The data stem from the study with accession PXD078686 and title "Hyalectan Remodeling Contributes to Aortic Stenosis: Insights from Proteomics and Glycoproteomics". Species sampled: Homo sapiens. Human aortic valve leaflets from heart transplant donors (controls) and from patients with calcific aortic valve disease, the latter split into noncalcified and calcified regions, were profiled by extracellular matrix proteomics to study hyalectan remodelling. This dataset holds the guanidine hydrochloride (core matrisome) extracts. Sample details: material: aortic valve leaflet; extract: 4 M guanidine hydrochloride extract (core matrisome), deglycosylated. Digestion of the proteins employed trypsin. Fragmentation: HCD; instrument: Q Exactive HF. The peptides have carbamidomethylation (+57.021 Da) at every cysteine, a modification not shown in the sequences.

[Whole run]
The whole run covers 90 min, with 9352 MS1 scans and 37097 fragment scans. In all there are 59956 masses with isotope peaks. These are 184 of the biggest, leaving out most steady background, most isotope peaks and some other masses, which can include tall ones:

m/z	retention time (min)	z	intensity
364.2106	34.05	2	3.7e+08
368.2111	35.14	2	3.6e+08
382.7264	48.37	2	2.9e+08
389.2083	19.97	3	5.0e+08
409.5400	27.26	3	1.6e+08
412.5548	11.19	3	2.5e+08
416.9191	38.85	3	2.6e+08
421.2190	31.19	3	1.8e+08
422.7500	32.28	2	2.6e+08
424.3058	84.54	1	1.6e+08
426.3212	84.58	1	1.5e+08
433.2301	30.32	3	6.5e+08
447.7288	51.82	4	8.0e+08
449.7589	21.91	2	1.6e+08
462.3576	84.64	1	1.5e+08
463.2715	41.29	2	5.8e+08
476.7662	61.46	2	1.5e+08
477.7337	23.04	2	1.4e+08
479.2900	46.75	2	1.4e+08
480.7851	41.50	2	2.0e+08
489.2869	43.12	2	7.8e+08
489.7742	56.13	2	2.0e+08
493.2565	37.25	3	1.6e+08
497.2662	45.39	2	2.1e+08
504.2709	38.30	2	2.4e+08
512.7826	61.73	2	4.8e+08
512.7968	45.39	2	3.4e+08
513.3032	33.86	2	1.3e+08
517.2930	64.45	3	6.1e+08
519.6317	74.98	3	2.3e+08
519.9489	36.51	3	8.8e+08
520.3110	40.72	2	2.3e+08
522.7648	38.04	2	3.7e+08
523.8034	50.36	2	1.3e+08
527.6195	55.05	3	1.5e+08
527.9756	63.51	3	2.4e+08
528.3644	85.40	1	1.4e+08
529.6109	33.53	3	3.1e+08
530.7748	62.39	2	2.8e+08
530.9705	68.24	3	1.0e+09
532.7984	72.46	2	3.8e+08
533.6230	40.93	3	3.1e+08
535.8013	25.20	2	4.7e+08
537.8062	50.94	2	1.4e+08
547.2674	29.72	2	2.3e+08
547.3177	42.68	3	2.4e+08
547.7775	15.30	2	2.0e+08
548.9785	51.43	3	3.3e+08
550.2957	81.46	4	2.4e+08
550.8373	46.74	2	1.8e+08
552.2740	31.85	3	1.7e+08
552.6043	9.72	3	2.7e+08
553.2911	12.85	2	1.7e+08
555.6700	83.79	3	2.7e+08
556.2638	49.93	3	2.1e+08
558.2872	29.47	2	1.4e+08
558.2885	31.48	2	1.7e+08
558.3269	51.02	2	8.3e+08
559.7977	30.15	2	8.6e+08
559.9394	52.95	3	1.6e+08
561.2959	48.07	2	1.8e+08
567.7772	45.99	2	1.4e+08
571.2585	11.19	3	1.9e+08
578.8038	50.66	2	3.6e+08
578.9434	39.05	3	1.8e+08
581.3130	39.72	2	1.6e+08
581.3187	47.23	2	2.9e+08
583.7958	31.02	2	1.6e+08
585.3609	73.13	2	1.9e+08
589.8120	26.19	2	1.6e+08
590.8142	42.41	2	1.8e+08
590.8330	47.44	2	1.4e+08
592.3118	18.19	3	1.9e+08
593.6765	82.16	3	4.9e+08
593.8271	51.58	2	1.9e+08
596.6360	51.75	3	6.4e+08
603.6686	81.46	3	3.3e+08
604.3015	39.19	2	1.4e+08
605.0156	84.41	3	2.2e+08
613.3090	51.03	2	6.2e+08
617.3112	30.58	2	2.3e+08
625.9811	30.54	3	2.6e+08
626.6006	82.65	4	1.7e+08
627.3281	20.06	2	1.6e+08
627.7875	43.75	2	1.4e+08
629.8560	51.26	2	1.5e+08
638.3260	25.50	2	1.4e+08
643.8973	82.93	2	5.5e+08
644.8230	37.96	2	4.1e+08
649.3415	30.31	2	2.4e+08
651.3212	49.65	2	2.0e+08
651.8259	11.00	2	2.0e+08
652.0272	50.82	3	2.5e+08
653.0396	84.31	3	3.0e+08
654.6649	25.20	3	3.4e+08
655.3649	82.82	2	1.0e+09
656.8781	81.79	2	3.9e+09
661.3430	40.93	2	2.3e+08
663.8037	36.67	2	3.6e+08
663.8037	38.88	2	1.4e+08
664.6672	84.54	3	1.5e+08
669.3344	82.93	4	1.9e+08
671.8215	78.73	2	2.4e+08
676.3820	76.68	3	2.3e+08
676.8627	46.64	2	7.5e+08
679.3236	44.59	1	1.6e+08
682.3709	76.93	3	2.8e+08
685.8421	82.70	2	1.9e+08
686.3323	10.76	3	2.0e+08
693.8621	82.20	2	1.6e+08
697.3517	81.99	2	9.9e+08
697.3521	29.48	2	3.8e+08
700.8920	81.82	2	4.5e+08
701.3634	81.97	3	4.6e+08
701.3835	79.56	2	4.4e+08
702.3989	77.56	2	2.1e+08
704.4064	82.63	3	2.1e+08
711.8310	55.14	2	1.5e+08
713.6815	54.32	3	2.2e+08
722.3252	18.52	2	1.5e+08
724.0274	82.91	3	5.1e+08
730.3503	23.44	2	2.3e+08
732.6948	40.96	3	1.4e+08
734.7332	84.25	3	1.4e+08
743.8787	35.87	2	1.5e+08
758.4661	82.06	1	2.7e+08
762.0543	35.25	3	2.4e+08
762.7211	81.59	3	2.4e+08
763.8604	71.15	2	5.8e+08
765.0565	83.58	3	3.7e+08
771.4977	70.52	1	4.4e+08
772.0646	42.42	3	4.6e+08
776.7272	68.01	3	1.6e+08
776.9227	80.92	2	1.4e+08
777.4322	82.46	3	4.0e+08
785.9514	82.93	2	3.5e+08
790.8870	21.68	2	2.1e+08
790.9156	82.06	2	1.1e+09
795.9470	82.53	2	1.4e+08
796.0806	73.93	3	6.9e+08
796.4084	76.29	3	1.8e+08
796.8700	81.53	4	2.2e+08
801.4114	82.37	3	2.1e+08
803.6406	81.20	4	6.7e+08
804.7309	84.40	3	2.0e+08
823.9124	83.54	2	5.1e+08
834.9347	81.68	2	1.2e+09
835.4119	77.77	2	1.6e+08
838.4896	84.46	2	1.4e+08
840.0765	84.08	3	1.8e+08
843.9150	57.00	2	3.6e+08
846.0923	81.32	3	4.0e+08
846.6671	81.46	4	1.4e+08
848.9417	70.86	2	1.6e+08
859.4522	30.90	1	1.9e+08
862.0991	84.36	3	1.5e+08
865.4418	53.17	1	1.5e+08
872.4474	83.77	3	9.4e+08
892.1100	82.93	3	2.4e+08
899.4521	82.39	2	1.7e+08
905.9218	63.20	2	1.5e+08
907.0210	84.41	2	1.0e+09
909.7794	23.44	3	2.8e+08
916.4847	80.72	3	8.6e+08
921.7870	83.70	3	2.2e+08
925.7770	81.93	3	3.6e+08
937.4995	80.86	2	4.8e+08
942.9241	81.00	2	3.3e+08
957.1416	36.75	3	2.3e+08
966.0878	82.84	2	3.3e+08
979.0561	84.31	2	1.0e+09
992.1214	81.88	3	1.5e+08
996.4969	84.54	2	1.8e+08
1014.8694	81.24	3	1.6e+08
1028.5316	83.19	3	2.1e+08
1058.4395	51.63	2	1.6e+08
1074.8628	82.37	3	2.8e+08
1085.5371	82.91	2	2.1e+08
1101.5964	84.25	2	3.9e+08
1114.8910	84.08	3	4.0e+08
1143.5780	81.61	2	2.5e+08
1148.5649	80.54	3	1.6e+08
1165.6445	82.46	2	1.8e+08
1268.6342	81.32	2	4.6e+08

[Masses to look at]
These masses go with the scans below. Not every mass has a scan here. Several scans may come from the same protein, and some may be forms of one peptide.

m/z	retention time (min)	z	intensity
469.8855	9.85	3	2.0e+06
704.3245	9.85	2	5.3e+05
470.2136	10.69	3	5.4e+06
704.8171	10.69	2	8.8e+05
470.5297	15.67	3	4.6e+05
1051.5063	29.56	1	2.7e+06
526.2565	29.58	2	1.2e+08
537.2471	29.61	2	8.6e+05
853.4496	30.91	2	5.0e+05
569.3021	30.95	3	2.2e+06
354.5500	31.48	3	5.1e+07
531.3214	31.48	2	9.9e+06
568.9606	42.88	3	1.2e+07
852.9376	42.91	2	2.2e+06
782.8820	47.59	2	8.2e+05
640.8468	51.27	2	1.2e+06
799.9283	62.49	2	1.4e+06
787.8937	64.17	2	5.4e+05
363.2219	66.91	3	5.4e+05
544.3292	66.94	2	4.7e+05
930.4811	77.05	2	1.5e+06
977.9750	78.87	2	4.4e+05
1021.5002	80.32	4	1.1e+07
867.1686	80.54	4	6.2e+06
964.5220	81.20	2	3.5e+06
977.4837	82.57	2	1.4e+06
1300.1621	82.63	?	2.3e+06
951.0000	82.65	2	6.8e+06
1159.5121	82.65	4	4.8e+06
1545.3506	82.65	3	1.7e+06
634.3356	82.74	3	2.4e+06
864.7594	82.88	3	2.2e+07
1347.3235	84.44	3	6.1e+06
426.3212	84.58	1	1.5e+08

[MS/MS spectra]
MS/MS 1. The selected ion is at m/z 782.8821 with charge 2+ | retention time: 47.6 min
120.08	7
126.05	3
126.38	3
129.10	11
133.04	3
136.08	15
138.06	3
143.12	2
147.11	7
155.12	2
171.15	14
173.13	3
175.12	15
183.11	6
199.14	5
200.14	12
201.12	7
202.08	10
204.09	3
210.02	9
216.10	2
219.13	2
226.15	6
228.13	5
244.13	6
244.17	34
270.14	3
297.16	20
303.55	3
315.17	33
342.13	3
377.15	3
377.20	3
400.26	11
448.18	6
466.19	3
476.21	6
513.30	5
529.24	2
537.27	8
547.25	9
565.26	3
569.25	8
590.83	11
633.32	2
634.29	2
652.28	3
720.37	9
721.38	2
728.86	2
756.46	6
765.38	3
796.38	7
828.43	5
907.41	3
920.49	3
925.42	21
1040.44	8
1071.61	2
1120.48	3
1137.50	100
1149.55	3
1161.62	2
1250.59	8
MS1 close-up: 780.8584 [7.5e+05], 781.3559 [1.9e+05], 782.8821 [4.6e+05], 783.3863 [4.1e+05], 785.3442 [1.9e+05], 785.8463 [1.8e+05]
Possible identities:
  VSQTDNSITLEW(+15.99)R 90%
Protein: Tenascin (TNC, P24821)
Explained peaks: 175.12 = y1, 297.16 = b3-H2O, 315.17 = b3, 377.20 = y2, 720.37 = y5, 920.49 = y7, 1149.55 = y9, 1250.59 = y10

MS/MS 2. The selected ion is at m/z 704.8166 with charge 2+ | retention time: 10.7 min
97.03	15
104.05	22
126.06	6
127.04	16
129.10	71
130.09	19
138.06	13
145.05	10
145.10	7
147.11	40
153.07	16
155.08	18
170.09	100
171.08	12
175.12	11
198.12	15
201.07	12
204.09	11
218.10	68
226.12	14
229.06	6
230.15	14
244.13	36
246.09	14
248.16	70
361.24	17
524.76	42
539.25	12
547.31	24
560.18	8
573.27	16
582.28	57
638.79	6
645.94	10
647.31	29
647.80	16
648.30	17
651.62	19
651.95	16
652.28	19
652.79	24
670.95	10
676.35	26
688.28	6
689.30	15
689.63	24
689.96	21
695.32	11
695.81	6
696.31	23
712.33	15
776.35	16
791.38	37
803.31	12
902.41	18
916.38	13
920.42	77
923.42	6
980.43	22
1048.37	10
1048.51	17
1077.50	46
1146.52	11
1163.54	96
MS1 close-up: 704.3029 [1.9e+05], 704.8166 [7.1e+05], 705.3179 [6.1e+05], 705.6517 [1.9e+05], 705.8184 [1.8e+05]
Possible identities:
  NMN(+0.98)KEDEGEITK 99%
Protein: Tenascin (TNC, P24821)
Explained peaks: 104.05 = imm. M, 129.10 = y1-H2O, 130.09 = y1-NH3, 147.11 = y1, 218.10 = a2, 229.06 = b2-NH3, 230.15 = y2-H2O, 244.13 = int N(+0.98)K, 246.09 = b2, 248.16 = y2, 361.24 = y3, 524.76 = y9^2+, 547.31 = y5, 573.27 = y10-H2O^2+, 582.28 = y10^2+, 638.79 = y11-H2O^2+, 647.80 = y11^2+, 648.30 = y11^2+ 13C, 676.35 = y6, 695.81 = precursor-H2O^2+, 696.31 = precursor-NH3^2+, 791.38 = y7, 902.41 = y8-H2O, 920.42 = y8, 1048.51 = y9, 1146.52 = y10-NH3, 1163.54 = y10

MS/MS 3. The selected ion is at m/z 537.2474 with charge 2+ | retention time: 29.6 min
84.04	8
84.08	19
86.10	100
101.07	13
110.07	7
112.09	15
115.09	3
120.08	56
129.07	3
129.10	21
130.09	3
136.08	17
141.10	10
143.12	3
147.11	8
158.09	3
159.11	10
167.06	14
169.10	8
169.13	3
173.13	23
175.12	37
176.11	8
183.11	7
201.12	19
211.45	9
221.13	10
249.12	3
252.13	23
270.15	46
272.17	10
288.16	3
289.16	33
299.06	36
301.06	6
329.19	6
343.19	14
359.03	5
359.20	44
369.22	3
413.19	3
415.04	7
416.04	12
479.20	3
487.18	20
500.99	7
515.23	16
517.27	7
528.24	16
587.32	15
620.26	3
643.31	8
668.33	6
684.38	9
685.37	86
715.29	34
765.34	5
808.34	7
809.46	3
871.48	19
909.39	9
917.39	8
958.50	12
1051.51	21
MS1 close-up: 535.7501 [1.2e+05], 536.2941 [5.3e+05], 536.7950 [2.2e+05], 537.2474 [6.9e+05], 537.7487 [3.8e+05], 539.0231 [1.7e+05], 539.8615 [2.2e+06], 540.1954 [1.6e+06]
Possible identities:
  FTTDLDSPR plus a sodium ion in place of a proton (+21.982 Da), site not determined 90%
Protein: Tenascin (TNC, P24821)
Explained peaks: 86.10 = imm. L/I, 112.09 = imm. R-NH3, 120.08 = imm. F, 158.09 = y1-NH3, 175.12 = y1, 221.13 = a2, 249.12 = b2, 272.17 = y2, 359.20 = y3, 413.19 = y7^2+, 487.18 = b4, 528.24 = precursor-H2O^2+, 587.32 = y5, 715.29 = b6, 808.34 = y7-NH3, 909.39 = y8-NH3

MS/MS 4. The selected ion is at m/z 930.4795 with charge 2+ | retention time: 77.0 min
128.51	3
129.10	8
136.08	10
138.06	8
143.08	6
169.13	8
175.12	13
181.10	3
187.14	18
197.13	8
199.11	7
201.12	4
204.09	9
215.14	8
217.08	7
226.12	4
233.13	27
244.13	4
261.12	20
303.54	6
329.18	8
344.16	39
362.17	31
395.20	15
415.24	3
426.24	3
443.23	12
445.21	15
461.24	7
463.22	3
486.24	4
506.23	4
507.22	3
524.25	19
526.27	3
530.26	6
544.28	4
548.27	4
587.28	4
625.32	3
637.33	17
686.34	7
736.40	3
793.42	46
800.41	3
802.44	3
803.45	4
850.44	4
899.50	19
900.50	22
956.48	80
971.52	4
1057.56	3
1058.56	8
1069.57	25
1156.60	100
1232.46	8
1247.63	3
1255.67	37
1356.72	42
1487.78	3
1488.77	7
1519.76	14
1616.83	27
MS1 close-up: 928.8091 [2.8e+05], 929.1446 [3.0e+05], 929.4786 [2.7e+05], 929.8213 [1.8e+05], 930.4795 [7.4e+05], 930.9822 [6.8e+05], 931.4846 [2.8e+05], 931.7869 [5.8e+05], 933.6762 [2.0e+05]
Possible identities:
  AATPYTVSIYGVIQ(+0.98)GYR 99%
Protein: Tenascin (TNC, P24821)
Explained peaks: 136.08 = imm. Y, 143.08 = b2, 175.12 = y1, 181.10 = int TP-H2O, 199.11 = int TP, 201.12 = int TV, 226.12 = b3-H2O, 233.13 = int PY-CO, 244.13 = b3, 261.12 = int PY, 344.16 = int TPY-H2O, 362.17 = int TPY, 395.20 = y3, 461.24 = int PYTV, 463.22 = int TPYT, 486.24 = b5-H2O, 506.23 = y4-H2O, 507.22 = y4-NH3, 524.25 = y4, 548.27 = int PYTVS, 587.28 = b6-H2O, 637.33 = y5, 686.34 = b7-H2O, 736.40 = y6, 793.42 = y7, 800.41 = y14-NH3^2+, 850.44 = y15-H2O^2+, 956.48 = y8, 1069.57 = y9, 1156.60 = y10, 1255.67 = y11, 1356.72 = y12, 1519.76 = y13, 1616.83 = y14

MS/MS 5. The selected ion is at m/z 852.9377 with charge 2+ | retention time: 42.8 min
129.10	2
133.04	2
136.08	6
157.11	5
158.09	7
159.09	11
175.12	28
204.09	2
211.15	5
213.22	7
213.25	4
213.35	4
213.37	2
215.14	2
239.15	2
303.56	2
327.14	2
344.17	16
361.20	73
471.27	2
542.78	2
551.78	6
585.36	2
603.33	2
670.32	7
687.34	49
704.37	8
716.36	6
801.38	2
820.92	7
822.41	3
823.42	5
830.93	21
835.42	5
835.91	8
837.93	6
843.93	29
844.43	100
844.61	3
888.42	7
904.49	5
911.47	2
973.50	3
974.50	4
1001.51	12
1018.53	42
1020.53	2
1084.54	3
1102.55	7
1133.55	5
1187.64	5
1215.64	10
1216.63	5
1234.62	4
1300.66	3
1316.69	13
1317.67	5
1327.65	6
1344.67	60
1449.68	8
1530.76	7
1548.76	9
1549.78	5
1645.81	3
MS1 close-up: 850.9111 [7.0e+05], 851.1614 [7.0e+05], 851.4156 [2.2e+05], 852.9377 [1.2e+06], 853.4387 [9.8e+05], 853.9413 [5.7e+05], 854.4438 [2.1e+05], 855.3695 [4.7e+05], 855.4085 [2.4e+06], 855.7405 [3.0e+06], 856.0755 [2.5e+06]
Possible identities:
  RVSQTDNSITLEWR 99%
Protein: Tenascin (TNC, P24821)
Explained peaks: 157.11 = y1-H2O, 158.09 = y1-NH3, 159.09 = imm. W, 175.12 = y1, 215.14 = int IT, 239.15 = b2-NH3, 344.17 = y2-NH3, 361.20 = y2, 471.27 = b4, 542.78 = b10-H2O^2+, 551.78 = b10^2+, 603.33 = y4, 670.32 = b6-NH3, 687.34 = b6, 704.37 = y5, 801.38 = b7, 843.93 = precursor-H2O^2+, 844.43 = precursor-NH3^2+, 888.42 = b8, 904.49 = y7, 973.50 = a9, 1001.51 = b9, 1018.53 = y8, 1084.54 = b10-H2O, 1102.55 = b10, 1133.55 = y9, 1187.64 = a11, 1215.64 = b11, 1234.62 = y10, 1316.69 = a12, 1327.65 = b12-NH3, 1344.67 = b12, 1449.68 = y12, 1530.76 = b13, 1548.76 = y13

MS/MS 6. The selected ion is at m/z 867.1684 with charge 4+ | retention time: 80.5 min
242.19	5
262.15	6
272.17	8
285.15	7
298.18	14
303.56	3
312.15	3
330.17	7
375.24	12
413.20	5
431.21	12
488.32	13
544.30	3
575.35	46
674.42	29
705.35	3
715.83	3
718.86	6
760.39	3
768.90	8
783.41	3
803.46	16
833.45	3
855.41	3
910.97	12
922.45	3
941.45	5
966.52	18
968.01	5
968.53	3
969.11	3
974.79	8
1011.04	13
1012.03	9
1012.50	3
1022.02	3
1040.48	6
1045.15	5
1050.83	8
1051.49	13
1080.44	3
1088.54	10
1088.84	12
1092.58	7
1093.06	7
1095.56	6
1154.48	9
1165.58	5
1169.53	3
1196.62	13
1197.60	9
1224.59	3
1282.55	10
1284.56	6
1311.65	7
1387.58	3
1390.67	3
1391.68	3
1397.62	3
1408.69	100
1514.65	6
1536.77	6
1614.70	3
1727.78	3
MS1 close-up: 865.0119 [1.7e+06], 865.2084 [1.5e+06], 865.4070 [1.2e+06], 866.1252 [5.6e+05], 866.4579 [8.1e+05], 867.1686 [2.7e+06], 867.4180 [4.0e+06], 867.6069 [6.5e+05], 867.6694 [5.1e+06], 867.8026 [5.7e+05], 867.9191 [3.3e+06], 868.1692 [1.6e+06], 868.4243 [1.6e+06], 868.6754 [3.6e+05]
Possible identities:
  TTIDLTEDENQYSIGNLKPDTEYEVSLISR with a sodium ion in place of a proton (+21.982 Da); the site is not settled 90%
Protein: Tenascin (TNC, P24821)
Explained peaks: 242.19 = int LK, 262.15 = y2, 285.15 = int IGN, 298.18 = b3-H2O, 312.15 = int TID-H2O, 330.17 = int TID, 375.24 = y3, 413.20 = b4-H2O, 431.21 = b4, 488.32 = y4, 544.30 = b5, 575.35 = y5, 674.42 = y6, 760.39 = y13-NH3^2+, 768.90 = y13^2+, 803.46 = y7, 910.97 = y16^2+, 966.52 = y8, 974.79 = y25^3+, 1011.04 = y18^2+, 1012.50 = y26^3+, 1050.83 = y27^3+, 1088.54 = y28^3+, 1092.58 = y19^2+, 1095.56 = y9, 1154.48 = b10, 1196.62 = y10, 1282.55 = b11, 1311.65 = y11, 1390.67 = y12-H2O, 1391.68 = y12-NH3, 1408.69 = y12, 1514.65 = b13-H2O

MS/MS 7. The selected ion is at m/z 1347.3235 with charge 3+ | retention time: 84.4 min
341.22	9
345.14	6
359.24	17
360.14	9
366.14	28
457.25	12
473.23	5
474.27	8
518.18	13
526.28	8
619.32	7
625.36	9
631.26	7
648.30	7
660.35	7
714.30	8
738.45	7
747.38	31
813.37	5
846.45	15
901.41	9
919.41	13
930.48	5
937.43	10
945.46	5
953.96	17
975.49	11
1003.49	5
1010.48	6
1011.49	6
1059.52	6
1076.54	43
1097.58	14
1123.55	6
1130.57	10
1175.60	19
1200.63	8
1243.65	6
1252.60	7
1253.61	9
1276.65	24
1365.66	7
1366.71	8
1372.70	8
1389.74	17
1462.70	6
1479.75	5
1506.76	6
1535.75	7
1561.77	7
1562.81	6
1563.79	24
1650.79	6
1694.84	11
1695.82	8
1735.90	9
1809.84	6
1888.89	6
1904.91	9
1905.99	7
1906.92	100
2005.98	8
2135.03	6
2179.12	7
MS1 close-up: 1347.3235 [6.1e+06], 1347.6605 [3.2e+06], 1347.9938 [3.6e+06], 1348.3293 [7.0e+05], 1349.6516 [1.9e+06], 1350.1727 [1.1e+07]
Possible identities: unidentified

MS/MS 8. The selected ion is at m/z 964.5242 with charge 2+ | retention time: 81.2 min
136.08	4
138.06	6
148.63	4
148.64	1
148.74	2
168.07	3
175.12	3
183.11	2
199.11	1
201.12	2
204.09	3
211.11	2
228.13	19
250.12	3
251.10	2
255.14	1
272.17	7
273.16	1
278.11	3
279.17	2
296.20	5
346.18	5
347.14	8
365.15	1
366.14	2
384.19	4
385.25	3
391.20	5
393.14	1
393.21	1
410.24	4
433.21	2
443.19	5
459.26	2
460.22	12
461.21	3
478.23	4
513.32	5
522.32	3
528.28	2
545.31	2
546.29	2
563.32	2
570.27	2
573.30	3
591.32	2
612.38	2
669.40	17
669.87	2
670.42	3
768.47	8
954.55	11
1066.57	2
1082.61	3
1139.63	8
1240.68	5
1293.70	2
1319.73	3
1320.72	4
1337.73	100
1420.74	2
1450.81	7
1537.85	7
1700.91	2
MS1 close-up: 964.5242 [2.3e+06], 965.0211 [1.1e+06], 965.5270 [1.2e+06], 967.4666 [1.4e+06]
Possible identities:
  LNYSLPTGQWVGVQLPR 99%
Protein: Tenascin (TNC, P24821)
Explained peaks: 136.08 = imm. Y, 175.12 = y1, 183.11 = int SL-H2O, 199.11 = int PT, 201.12 = int SL, 211.11 = b2-NH3, 228.13 = b2, 250.12 = int NY-CO, 251.10 = int YS, 255.14 = y2-NH3, 272.17 = y2, 278.11 = int NY, 347.14 = int NYS-H2O, 365.15 = int NYS, 384.19 = int PTGQ, 385.25 = y3, 391.20 = b3, 460.22 = b4-H2O, 461.21 = b4-NH3, 478.23 = b4, 513.32 = y4, 563.32 = a5, 570.27 = int PTGQW, 573.30 = b5-H2O, 591.32 = b5, 612.38 = y5, 669.40 = y6, 768.47 = y7, 954.55 = y8, 1082.61 = y9, 1139.63 = y10, 1240.68 = y11, 1319.73 = y12-H2O, 1320.72 = y12-NH3, 1337.73 = y12, 1450.81 = y13, 1537.85 = y14, 1700.91 = y15

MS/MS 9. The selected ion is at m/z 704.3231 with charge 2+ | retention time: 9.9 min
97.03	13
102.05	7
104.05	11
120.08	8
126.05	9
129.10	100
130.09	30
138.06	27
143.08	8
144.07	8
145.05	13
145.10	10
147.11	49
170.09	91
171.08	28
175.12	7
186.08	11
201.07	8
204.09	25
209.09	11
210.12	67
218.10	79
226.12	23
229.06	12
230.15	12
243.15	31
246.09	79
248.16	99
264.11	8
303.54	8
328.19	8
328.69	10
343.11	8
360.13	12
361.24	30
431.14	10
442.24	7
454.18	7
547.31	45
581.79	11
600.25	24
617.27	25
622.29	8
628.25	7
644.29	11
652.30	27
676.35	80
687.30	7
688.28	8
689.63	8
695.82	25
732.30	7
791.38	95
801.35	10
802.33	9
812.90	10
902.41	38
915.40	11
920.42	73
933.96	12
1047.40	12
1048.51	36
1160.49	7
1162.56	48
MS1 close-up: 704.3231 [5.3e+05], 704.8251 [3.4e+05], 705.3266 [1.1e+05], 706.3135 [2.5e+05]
Compared with scan 2, this peptide measures about 0.99 Da lighter. The peaks in common include scan 2's y1, y2, y3, y5, y6, y7, y8 and y9. Shifted by that mass, divided by the ion's charge: scan 2's y10 to 1162.56, y10^2+ to 581.79.
Possible identities:
  NMNKEDEGEITK 99%
Protein: Tenascin (TNC, P24821)
Explained peaks: 102.05 = imm. E, 104.05 = imm. M, 129.10 = y1-H2O, 130.09 = y1-NH3, 147.11 = y1, 218.10 = a2, 229.06 = b2-NH3, 230.15 = y2-H2O, 243.15 = int NK, 246.09 = b2, 248.16 = y2, 343.11 = b3-NH3, 360.13 = b3, 361.24 = y3, 431.14 = int EDEG, 547.31 = y5, 581.79 = y10^2+, 600.25 = b5-NH3, 617.27 = b5, 676.35 = y6, 695.82 = precursor-NH3^2+, 732.30 = b6, 791.38 = y7, 902.41 = y8-H2O, 920.42 = y8, 1047.40 = b9, 1048.51 = y9, 1160.49 = b10, 1162.56 = y10

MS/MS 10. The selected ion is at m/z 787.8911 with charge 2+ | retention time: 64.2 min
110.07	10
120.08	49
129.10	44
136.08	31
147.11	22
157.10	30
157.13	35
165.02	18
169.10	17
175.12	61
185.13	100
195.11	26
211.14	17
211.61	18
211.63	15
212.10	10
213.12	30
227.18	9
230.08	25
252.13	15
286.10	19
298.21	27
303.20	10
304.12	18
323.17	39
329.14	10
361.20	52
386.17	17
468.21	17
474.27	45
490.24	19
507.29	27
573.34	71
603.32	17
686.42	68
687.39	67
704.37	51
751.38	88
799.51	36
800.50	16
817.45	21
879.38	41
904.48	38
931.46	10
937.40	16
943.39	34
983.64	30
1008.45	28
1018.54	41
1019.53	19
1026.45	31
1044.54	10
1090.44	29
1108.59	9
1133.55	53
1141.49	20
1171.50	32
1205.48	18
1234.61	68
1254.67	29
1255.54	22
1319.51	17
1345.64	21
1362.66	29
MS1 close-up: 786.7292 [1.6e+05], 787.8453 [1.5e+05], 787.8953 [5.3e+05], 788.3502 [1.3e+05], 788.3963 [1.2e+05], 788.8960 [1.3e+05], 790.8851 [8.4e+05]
Relative to scan 5, the neutral mass is about 130.09 Da lighter. The peaks in common include scan 5's y1, y2, y4, y5, y7, y8, y9 and y10.
Possible identities:
  (+26.02)-VSQTDNSITLEWR 85%
Protein: Tenascin (TNC, P24821)
Explained peaks: 175.12 = y1, 185.13 = a2, 195.11 = b2-H2O, 213.12 = b2, 323.17 = b3-H2O, 361.20 = y2, 490.24 = y3, 603.32 = y4, 704.37 = y5, 817.45 = y6, 904.48 = y7, 1018.54 = y8, 1133.55 = y9, 1234.61 = y10, 1345.64 = y11-NH3, 1362.66 = y11

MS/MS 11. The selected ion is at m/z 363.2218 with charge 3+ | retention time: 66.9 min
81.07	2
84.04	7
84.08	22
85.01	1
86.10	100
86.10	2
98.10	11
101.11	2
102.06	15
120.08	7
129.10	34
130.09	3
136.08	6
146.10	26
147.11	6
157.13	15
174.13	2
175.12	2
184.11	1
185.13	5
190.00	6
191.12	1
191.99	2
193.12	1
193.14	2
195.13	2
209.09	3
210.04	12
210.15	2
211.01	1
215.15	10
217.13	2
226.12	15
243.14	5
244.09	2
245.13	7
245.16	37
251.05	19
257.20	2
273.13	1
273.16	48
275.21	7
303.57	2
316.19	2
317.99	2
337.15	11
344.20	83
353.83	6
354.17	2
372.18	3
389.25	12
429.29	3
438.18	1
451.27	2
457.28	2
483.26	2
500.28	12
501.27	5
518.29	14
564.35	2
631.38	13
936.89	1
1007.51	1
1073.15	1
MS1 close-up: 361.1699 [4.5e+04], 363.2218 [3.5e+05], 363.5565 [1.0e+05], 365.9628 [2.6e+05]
Possible identities:
  (+26.02)-VFAILENKK 90%
Protein: Tenascin (TNC, P24821)
Explained peaks: 84.04 = imm. E-H2O, 84.08 = imm. K-NH3, 86.10 = imm. L/I, 98.10 = a1, 101.11 = imm. K, 102.06 = imm. E, 120.08 = imm. F, 129.10 = y1-H2O, 130.09 = y1-NH3, 147.11 = y1, 157.13 = int AI-CO, 185.13 = int AI, 195.13 = y3^2+, 243.14 = int NK, 244.09 = int EN, 245.16 = a2, 257.20 = y2-H2O, 273.16 = b2, 275.21 = y2, 316.19 = y5^2+, 344.20 = b3, 389.25 = y3, 429.29 = a4, 457.28 = b4, 500.28 = y4-H2O, 501.27 = y4-NH3, 518.29 = y4, 631.38 = y5

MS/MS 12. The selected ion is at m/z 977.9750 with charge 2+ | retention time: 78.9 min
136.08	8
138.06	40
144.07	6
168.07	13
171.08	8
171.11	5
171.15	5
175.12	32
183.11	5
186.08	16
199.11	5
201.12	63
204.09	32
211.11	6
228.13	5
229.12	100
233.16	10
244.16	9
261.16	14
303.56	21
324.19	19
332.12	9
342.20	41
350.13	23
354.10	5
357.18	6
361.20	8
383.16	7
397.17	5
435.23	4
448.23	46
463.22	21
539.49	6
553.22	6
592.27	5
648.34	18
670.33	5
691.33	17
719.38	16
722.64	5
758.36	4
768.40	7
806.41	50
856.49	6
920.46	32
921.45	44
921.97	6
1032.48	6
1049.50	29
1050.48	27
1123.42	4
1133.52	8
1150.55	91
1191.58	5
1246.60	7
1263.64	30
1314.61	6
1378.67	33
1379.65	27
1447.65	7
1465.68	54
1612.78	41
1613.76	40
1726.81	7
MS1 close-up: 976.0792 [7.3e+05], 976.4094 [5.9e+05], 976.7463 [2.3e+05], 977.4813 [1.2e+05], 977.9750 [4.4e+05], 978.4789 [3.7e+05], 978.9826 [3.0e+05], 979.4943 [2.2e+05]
Possible identities:
  EVIFSDITENSATVSWR via the M+1 peak 85%
Protein: Tenascin (TNC, P24821)
Explained peaks: 175.12 = y1, 201.12 = a2, 211.11 = b2-H2O, 229.12 = b2, 233.16 = int IF-CO, 261.16 = int IF, 324.19 = b3-H2O, 332.12 = int FSD-H2O, 342.20 = b3, 350.13 = int FSD, 361.20 = y2, 448.23 = y3, 463.22 = int IFSD, 648.34 = y5, 691.33 = b6, 719.38 = y6, 806.41 = y7, 920.46 = y8, 1032.48 = y9-NH3, 1049.50 = y9, 1133.52 = y10-NH3, 1150.55 = y10, 1246.60 = y11-NH3, 1263.64 = y11, 1378.67 = y12, 1465.68 = y13, 1612.78 = y14

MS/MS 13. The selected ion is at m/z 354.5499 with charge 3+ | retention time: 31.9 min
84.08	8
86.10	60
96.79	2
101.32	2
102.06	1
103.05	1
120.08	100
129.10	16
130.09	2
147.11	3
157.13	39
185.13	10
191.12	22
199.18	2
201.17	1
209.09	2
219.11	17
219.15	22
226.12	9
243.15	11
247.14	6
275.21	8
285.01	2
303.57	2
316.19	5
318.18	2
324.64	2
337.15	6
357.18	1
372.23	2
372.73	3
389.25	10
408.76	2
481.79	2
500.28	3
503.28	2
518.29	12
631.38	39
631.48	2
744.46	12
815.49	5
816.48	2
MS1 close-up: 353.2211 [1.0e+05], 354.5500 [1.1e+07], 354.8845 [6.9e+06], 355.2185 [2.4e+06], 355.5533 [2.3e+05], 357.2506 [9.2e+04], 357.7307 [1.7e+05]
Compared with scan 11, this peptide measures about 26.02 Da lighter. Shared peaks include scan 11's y1, y2, y3, y4, y5 and y5^2+. Moved by the same mass: scan 11's b2 to 247.14, b3 to 318.18.
Possible identities:
  VFAILENKK 99%
Protein: Tenascin (TNC, P24821)
Explained peaks: 84.08 = imm. K-NH3, 86.10 = imm. L/I, 102.06 = imm. E, 120.08 = imm. F, 129.10 = y1-H2O, 130.09 = y1-NH3, 147.11 = y1, 157.13 = int AI-CO, 185.13 = int AI, 191.12 = int FA-CO, 219.11 = int FA, 219.15 = a2, 243.15 = int NK, 247.14 = b2, 275.21 = y2, 316.19 = y5^2+, 318.18 = b3, 357.18 = int LEN, 372.73 = y6^2+, 389.25 = y3, 481.79 = y8^2+, 500.28 = y4-H2O, 518.29 = y4, 631.38 = y5, 744.46 = y6, 815.49 = y7

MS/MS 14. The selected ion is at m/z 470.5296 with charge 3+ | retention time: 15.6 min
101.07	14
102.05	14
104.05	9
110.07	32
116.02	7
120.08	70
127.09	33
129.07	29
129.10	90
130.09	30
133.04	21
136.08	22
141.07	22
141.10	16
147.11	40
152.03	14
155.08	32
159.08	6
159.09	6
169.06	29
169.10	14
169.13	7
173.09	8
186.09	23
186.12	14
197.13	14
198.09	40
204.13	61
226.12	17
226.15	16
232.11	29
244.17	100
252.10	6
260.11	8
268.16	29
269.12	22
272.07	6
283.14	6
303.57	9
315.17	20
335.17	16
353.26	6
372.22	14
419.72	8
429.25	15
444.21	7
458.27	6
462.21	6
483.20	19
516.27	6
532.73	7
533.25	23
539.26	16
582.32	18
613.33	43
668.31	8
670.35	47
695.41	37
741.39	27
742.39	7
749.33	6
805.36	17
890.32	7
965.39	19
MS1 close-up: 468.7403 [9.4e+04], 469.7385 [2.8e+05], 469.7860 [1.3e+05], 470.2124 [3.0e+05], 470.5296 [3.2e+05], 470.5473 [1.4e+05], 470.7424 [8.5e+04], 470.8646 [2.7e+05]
Possible identities:
  GQCVCHEGFMGK 99%
Protein: Tenascin (TNC, P24821)
Explained peaks: 101.07 = imm. Q, 102.05 = imm. E, 104.05 = imm. M, 110.07 = imm. H, 120.08 = imm. F, 129.10 = y1-H2O, 130.09 = y1-NH3, 133.04 = imm. C(cam), 147.11 = y1, 169.06 = b2-NH3, 186.09 = b2, 186.12 = y2-H2O, 204.13 = y2, 335.17 = y3, 483.20 = y8^2+, 532.73 = y9^2+, 539.26 = y5, 668.31 = y6, 805.36 = y7, 965.39 = y8

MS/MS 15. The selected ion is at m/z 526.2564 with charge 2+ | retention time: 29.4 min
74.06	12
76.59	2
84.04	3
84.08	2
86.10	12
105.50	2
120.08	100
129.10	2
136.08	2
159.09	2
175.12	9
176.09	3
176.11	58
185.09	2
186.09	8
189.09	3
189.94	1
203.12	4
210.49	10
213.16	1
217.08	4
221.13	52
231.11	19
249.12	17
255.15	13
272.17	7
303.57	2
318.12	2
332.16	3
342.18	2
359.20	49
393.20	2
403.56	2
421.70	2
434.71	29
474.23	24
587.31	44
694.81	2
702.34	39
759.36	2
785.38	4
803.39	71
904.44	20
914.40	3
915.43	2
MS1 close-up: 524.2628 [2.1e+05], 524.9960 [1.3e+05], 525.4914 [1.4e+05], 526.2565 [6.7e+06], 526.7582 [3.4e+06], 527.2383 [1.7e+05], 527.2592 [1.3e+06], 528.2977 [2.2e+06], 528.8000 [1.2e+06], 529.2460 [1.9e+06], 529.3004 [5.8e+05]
Compared with scan 3, the neutral mass is about 21.98 Da lighter. Shared peaks include scan 3's b2, y1, y2, y3 and y5.
Possible identities:
  FTTDLDSPR 99%
Protein: Tenascin (TNC, P24821)
Explained peaks: 74.06 = imm. T, 86.10 = imm. L/I, 120.08 = imm. F, 175.12 = y1, 185.09 = int SP, 189.09 = int TD-CO, 217.08 = int TD, 221.13 = a2, 231.11 = b2-H2O, 249.12 = b2, 255.15 = y2-NH3, 272.17 = y2, 332.16 = b3-H2O, 342.18 = y3-NH3, 359.20 = y3, 393.20 = y7-H2O^2+, 474.23 = y4, 587.31 = y5, 702.34 = y6, 785.38 = y7-H2O, 803.39 = y7, 904.44 = y8

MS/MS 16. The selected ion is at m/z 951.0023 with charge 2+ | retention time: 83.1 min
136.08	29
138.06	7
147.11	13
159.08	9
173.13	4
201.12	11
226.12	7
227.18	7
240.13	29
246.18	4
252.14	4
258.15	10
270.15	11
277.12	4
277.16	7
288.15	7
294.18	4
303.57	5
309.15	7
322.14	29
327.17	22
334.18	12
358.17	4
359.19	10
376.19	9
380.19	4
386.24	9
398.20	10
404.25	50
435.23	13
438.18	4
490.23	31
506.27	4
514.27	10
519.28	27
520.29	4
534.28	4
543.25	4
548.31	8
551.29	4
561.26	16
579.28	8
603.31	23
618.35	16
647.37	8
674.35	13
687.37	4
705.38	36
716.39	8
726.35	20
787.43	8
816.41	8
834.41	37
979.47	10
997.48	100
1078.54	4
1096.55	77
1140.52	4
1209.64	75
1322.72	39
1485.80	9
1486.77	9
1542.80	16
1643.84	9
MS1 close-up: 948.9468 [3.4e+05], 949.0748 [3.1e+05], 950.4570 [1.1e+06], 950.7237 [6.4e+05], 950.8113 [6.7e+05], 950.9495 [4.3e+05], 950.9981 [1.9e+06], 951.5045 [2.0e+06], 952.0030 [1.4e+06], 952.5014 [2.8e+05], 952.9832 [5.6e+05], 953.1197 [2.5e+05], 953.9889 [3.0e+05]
Possible identities:
  ASVTGYLLVYESVDGTVK 99%
Protein: Tenascin (TNC, P24821)
Explained peaks: 136.08 = imm. Y, 147.11 = y1, 159.08 = b2, 173.13 = int VT-CO, 201.12 = int VT, 227.18 = int LL, 240.13 = b3-H2O, 246.18 = y2, 258.15 = b3, 270.15 = int SVT-H2O, 277.16 = int YL, 288.15 = int SVT, 322.14 = int TGY, 334.18 = int GYL, 359.19 = b4, 386.24 = y4-H2O, 398.20 = b5-H2O, 404.25 = y4, 435.23 = int TGYL, 519.28 = y5, 561.26 = b6-H2O, 579.28 = b6, 618.35 = y6, 674.35 = b7-H2O, 687.37 = y7-H2O, 705.38 = y7, 787.43 = b8-H2O, 816.41 = y8-H2O, 834.41 = y8, 979.47 = y9-H2O, 997.48 = y9, 1078.54 = y10-H2O, 1096.55 = y10, 1209.64 = y11, 1322.72 = y12, 1485.80 = y13, 1542.80 = y14, 1643.84 = y15

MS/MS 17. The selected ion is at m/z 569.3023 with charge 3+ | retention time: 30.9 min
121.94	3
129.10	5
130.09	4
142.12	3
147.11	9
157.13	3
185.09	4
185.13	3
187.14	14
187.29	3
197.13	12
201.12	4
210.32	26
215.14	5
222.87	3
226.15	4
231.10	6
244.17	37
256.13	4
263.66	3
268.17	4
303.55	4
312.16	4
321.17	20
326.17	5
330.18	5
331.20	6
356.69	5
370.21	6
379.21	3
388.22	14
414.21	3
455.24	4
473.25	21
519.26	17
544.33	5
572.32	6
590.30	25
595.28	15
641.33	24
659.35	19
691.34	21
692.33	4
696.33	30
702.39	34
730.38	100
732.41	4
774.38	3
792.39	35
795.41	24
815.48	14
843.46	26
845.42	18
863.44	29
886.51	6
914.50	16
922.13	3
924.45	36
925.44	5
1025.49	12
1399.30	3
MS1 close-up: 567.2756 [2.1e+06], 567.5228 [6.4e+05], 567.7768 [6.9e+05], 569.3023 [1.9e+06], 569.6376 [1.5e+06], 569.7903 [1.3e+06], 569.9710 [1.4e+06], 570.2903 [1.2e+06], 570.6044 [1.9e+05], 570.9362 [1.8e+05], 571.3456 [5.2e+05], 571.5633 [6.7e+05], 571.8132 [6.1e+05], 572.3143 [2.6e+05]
Possible identities:
  RSQTVSAIATTAMGSPK 99%
Protein: Tenascin (TNC, P24821)
Explained peaks: 129.10 = y1-H2O, 130.09 = y1-NH3, 147.11 = y1, 157.13 = int AI-CO, 185.09 = int SP, 185.13 = int AI, 201.12 = int TV, 226.15 = y2-H2O, 244.17 = y2, 321.17 = b6-H2O^2+, 330.18 = b6^2+, 331.20 = y3, 356.69 = b7-H2O^2+, 370.21 = y4-H2O, 388.22 = y4, 455.24 = b4-H2O, 473.25 = b4, 519.26 = y5, 572.32 = b5, 590.30 = y6, 641.33 = b6-H2O, 659.35 = b6, 691.34 = y7, 702.39 = a7, 730.38 = b7, 774.38 = y8-H2O, 792.39 = y8, 815.48 = a8, 843.46 = b8, 845.42 = y9-H2O, 863.44 = y9, 886.51 = a9, 914.50 = b9
Probably co-isolated: ITEVTSEGFR, 2+, precursor 569.79. Ions: 215.14 = b2, 379.21 = y3, 595.28 = y5, 696.33 = y6, 924.45 = y8, 1025.49 = y9

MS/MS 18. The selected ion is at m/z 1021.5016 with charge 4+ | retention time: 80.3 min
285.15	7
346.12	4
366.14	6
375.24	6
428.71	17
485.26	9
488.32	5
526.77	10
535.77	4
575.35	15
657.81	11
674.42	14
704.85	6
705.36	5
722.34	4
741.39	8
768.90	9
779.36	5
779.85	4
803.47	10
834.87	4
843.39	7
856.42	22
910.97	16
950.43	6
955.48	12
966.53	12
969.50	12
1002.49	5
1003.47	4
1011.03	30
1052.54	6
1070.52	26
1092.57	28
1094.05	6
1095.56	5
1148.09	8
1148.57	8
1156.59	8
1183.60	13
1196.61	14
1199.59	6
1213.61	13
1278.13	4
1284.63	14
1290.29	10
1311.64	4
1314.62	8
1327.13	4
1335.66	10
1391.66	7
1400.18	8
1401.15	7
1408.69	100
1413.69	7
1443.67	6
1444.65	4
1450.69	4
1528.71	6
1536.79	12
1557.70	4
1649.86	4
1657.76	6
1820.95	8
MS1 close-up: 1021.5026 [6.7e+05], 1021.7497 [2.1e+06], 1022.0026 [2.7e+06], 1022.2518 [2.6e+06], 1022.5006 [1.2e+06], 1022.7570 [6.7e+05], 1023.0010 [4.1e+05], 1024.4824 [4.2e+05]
Compared with scan 6, this peptide measures about 617.33 Da heavier. The peaks in common include that scan's y9, y10, y11, y12, y13^2+, y16^2+, y18^2+ and y19^2+.
Possible identities:
  DVPGDRTTIDLTEDENQYSIGNLKPDTEYEVSLISR 99%
Protein: Tenascin (TNC, P24821)
Explained peaks: 285.15 = int IGN, 346.12 = int TED, 375.24 = y3, 488.32 = y4, 575.35 = y5, 674.42 = y6, 704.85 = y12^2+, 768.90 = y13^2+, 803.47 = y7, 910.97 = y16^2+, 950.43 = b17^2+, 955.48 = b9, 966.53 = y8, 1011.03 = y18^2+, 1070.52 = b10, 1092.57 = y19^2+, 1095.56 = y9, 1148.09 = y20-NH3^2+, 1148.57 = y30^3+, 1156.59 = y20^2+, 1183.60 = b11, 1196.61 = y10, 1213.61 = y21^2+, 1278.13 = y22^2+, 1284.63 = b12, 1290.29 = y34^3+, 1311.64 = y11, 1327.13 = y23-NH3^2+, 1335.66 = y23^2+, 1391.66 = y12-NH3, 1400.18 = y24^2+, 1408.69 = y12, 1413.69 = b13, 1450.69 = y25^2+, 1528.71 = b14, 1536.79 = y13, 1649.86 = y14, 1657.76 = b15, 1820.95 = y16

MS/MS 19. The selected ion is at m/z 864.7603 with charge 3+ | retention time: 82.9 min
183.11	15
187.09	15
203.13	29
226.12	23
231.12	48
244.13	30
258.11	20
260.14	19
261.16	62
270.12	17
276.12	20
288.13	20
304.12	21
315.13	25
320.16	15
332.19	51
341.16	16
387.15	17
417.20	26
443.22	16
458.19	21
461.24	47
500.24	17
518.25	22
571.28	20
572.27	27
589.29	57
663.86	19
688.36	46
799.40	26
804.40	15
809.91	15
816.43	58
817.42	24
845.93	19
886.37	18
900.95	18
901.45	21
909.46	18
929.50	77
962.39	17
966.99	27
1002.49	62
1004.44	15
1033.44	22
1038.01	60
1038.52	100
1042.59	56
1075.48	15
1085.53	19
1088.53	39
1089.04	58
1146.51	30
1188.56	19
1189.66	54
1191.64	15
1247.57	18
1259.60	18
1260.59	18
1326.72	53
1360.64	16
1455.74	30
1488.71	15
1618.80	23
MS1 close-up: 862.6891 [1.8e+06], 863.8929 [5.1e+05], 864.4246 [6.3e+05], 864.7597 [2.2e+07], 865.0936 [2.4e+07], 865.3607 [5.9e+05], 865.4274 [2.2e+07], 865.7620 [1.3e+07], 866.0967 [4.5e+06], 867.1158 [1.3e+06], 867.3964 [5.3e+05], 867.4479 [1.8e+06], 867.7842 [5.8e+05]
Possible identities:
  LN(+0.98)WTAADQAYEHFIIQVQEANK via the M+2 peak 85%
Protein: Tenascin (TNC, P24821)
Explained peaks: 231.12 = y4^2+, 244.13 = y2-NH3, 258.11 = int QE, 260.14 = int WT-CO, 261.16 = y2, 270.12 = int WT-H2O, 288.13 = int WT, 315.13 = int ADQ, 332.19 = y3, 443.22 = y4-H2O, 461.24 = y4, 571.28 = y5-H2O, 572.27 = y5-NH3, 589.29 = y5, 663.86 = y11^2+, 688.36 = y6, 799.40 = y7-NH3, 809.91 = y13^2+, 816.43 = y7, 900.95 = y15-NH3^2+, 901.45 = y15-NH3^2+ 13C, 909.46 = y15^2+, 929.50 = y8, 966.99 = y16^2+, 1002.49 = y17^2+, 1038.01 = y18^2+, 1038.52 = y18^2+ 13C, 1042.59 = y9, 1088.53 = y19^2+, 1089.04 = y19^2+ 13C, 1189.66 = y10, 1326.72 = y11, 1455.74 = y12, 1618.80 = y13

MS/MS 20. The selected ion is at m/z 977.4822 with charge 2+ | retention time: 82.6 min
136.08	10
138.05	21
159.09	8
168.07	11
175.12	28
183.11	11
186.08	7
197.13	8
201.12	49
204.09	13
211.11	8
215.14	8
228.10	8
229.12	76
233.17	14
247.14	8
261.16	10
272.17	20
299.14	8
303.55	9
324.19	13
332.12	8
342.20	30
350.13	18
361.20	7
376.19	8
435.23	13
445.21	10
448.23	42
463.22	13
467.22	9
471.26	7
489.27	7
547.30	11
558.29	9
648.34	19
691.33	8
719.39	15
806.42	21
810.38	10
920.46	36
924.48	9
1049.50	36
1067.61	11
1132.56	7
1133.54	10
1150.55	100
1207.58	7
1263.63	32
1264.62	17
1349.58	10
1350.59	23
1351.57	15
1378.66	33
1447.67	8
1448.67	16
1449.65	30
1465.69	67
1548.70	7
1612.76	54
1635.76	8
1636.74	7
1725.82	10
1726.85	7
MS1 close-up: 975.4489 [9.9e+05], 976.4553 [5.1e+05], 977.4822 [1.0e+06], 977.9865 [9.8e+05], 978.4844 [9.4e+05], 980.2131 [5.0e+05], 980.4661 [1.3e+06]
Possible identities:
  EVIFSDITENSATVSWR 99%
Protein: Tenascin (TNC, P24821)
Explained peaks: 159.09 = imm. W, 175.12 = y1, 197.13 = int IT-H2O, 201.12 = a2, 211.11 = b2-H2O, 215.14 = int IT, 229.12 = b2, 233.17 = int IF-CO, 261.16 = int IF, 324.19 = b3-H2O, 332.12 = int FSD-H2O, 342.20 = b3, 350.13 = int FSD, 361.20 = y2, 448.23 = y3, 463.22 = int IFSD, 471.26 = b4-H2O, 489.27 = b4, 547.30 = y4, 558.29 = b5-H2O, 648.34 = y5, 691.33 = b6, 719.39 = y6, 806.42 = y7, 920.46 = y8, 1049.50 = y9, 1150.55 = y10, 1263.63 = y11, 1378.66 = y12, 1447.67 = y13-H2O, 1448.67 = y13-NH3, 1465.69 = y13, 1612.76 = y14

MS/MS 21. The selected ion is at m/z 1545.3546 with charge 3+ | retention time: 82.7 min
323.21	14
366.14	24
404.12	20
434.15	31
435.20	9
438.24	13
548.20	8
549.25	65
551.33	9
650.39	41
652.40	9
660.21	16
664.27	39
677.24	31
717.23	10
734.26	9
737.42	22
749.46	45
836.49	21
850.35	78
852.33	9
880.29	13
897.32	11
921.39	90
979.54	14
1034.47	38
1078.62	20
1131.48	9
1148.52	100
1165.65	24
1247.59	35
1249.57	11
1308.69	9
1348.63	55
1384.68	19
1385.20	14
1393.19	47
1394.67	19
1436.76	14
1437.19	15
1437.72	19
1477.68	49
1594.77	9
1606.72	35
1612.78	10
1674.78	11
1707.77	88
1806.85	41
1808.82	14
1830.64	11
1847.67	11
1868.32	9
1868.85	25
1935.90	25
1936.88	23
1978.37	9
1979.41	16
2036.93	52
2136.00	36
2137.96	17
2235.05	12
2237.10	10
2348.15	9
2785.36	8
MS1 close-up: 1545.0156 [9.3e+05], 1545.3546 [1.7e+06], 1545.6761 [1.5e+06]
Possible identities:
  CICNEGYSGEDCSEVSPPKDLVVTEVTEETVNLAWDNEMR via the M+2 peak 90%
Protein: Tenascin (TNC, P24821)
Explained peaks: 323.21 = int PPK, 404.12 = int CNE, 434.15 = b3, 435.20 = y3, 438.24 = int PPKD, 548.20 = b4, 549.25 = y4, 650.39 = int PPKDLV, 660.21 = b5-NH3, 664.27 = y5, 677.24 = b5, 717.23 = b6-NH3, 734.26 = b6, 850.35 = y6, 880.29 = b7-NH3, 897.32 = b7, 921.39 = y7, 1034.47 = y8, 1148.52 = y9, 1247.59 = y10, 1348.63 = y11, 1384.68 = y24-NH3^2+, 1393.19 = y24^2+, 1477.68 = y12, 1606.72 = y13, 1707.77 = y14, 1806.85 = y15, 1830.64 = b16-NH3, 1847.67 = b16, 2036.93 = y17, 2136.00 = y18, 2235.05 = y19, 2348.15 = y20, 2785.36 = y24

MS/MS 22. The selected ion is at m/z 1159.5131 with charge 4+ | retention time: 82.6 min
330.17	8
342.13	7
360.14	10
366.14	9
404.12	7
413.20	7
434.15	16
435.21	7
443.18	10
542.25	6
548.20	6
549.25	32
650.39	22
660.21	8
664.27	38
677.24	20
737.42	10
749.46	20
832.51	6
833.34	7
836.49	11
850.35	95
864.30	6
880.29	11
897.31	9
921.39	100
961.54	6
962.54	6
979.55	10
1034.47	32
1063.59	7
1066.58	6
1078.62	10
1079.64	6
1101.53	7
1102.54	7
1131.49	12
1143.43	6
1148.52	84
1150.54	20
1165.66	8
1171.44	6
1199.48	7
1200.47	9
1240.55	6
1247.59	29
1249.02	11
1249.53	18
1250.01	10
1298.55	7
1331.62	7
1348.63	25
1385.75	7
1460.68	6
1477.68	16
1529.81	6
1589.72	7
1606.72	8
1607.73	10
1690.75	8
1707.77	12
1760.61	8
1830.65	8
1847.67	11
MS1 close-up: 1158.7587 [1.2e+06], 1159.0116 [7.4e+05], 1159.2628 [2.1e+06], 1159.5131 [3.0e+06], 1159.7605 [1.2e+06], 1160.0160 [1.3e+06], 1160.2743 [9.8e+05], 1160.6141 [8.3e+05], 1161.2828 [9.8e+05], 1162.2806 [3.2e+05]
Possible identities:
  CICNEGYSGEDCSEVSPPKDLVVTEVTEETVNLAWDNEMR via the M+3 peak 99%
Protein: Tenascin (TNC, P24821)
Explained peaks: 330.17 = int VTE, 342.13 = int TEE-H2O, 360.14 = int TEE, 404.12 = int CNE, 413.20 = int EVSP, 434.15 = b3, 435.21 = y3, 548.20 = b4, 549.25 = y4, 650.39 = int PPKDLV, 660.21 = b5-NH3, 664.27 = y5, 677.24 = b5, 850.35 = y6, 880.29 = b7-NH3, 897.31 = b7, 921.39 = y7, 1034.47 = y8, 1131.49 = y9-NH3, 1148.52 = y9, 1199.48 = b21^2+, 1247.59 = y10, 1249.02 = b22^2+, 1249.53 = b22^2+ 13C, 1298.55 = b23^2+, 1331.62 = y11-NH3, 1348.63 = y11, 1477.68 = y12, 1606.72 = y13, 1607.73 = y13 13C, 1690.75 = y14-NH3, 1707.77 = y14, 1760.61 = b15, 1830.65 = b16-NH3, 1847.67 = b16

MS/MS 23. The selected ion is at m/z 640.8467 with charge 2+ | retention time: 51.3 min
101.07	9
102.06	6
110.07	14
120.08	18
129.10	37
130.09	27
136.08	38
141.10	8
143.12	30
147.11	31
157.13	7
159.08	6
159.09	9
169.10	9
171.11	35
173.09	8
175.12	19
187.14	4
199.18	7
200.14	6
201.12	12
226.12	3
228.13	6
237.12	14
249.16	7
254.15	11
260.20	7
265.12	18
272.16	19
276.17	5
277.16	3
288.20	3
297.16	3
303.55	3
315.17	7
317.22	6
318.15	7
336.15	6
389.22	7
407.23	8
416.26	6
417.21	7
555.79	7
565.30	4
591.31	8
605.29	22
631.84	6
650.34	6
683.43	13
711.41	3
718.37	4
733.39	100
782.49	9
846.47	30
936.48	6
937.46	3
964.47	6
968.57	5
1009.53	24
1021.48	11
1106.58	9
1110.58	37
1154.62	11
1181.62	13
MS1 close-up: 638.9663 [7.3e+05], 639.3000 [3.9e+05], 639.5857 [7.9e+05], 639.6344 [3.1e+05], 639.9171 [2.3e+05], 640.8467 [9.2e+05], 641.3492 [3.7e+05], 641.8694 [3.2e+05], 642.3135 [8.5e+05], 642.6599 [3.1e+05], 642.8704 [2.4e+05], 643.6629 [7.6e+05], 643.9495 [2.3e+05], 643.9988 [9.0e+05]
Possible identities:
  VATYLPAPEGLK with a sodium ion in place of a proton (+21.982 Da); the site is not settled 90%
Protein: Tenascin (TNC, P24821)
Explained peaks: 129.10 = y1-H2O, 130.09 = y1-NH3, 136.08 = imm. Y, 141.10 = int PA-CO, 143.12 = a2, 147.11 = y1, 169.10 = int PA, 171.11 = b2, 173.09 = int AT, 237.12 = int TY-CO, 254.15 = b3-H2O, 260.20 = y2, 265.12 = int TY, 272.16 = b3, 317.22 = y3, 318.15 = int ATY-H2O, 336.15 = int ATY, 417.21 = b4-H2O, 555.79 = y10^2+, 565.30 = y5, 591.31 = y11^2+, 631.84 = precursor-H2O^2+, 733.39 = y7, 846.47 = y8, 936.48 = a9, 964.47 = b9, 1009.53 = y9, 1021.48 = b10, 1110.58 = y10, 1181.62 = y11

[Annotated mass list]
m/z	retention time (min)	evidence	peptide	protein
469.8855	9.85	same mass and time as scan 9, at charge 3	NMNKEDEGEITK	TNC
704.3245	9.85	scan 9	NMNKEDEGEITK	TNC
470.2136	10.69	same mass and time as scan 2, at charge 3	NMN(+0.98)KEDEGEITK	TNC
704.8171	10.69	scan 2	NMN(+0.98)KEDEGEITK	TNC
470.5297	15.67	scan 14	GQCVCHEGFMGK	TNC
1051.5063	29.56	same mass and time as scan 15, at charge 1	FTTDLDSPR	TNC
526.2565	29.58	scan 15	FTTDLDSPR	TNC
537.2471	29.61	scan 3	FTTDLDSPR and a sodium ion in place of a proton (+21.982 Da), position not fixed by the fragments	TNC
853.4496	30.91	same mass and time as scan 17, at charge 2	RSQTVSAIATTAMGSPK	TNC
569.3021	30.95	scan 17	RSQTVSAIATTAMGSPK	TNC
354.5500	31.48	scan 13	VFAILENKK	TNC
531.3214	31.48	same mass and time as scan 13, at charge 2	VFAILENKK	TNC
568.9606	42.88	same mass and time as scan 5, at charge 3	RVSQTDNSITLEWR	TNC
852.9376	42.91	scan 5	RVSQTDNSITLEWR	TNC
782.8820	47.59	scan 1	VSQTDNSITLEW(+15.99)R	TNC
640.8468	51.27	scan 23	VATYLPAPEGLK and a sodium ion in place of a proton (+21.982 Da), position not fixed by the fragments	TNC
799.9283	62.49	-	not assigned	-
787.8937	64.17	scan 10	(+26.02)-VSQTDNSITLEWR	TNC
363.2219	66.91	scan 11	(+26.02)-VFAILENKK	TNC
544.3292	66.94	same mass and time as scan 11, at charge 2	(+26.02)-VFAILENKK	TNC
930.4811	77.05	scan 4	AATPYTVSIYGVIQ(+0.98)GYR	TNC
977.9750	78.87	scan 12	EVIFSDITENSATVSWR via the M+1 peak	TNC
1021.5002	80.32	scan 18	DVPGDRTTIDLTEDENQYSIGNLKPDTEYEVSLISR	TNC
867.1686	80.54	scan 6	TTIDLTEDENQYSIGNLKPDTEYEVSLISR plus a sodium ion in place of a proton (+21.982 Da), site not determined	TNC
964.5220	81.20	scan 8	LNYSLPTGQWVGVQLPR	TNC
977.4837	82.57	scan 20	EVIFSDITENSATVSWR	TNC
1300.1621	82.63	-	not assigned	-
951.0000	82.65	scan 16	ASVTGYLLVYESVDGTVK	TNC
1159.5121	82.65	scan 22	CICNEGYSGEDCSEVSPPKDLVVTEVTEETVNLAWDNEMR via the M+3 peak	TNC
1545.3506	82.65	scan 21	CICNEGYSGEDCSEVSPPKDLVVTEVTEETVNLAWDNEMR via the M+2 peak	TNC
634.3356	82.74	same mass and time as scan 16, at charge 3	ASVTGYLLVYESVDGTVK	TNC
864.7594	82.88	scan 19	LN(+0.98)WTAADQAYEHFIIQVQEANK via the M+2 peak	TNC
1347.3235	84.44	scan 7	not assigned	-
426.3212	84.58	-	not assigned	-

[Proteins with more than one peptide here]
- Scans 1, 2, 3, 4, 5, 6, 8, 9, 10, 11, 12, 13, 14, 15, 16, 17, 18, 19, 20, 21, 22 and 23: 16 peptides of Tenascin (TNC, P24821). These scans cover residues 545-556, 609-648, 692-700, 708-719, 748-759, 841-876, 901-914, 1017-1033, 1092-1113, 1136-1152, 1698-1731, 1883-1891 and 1912-1929 of its 2201 residues.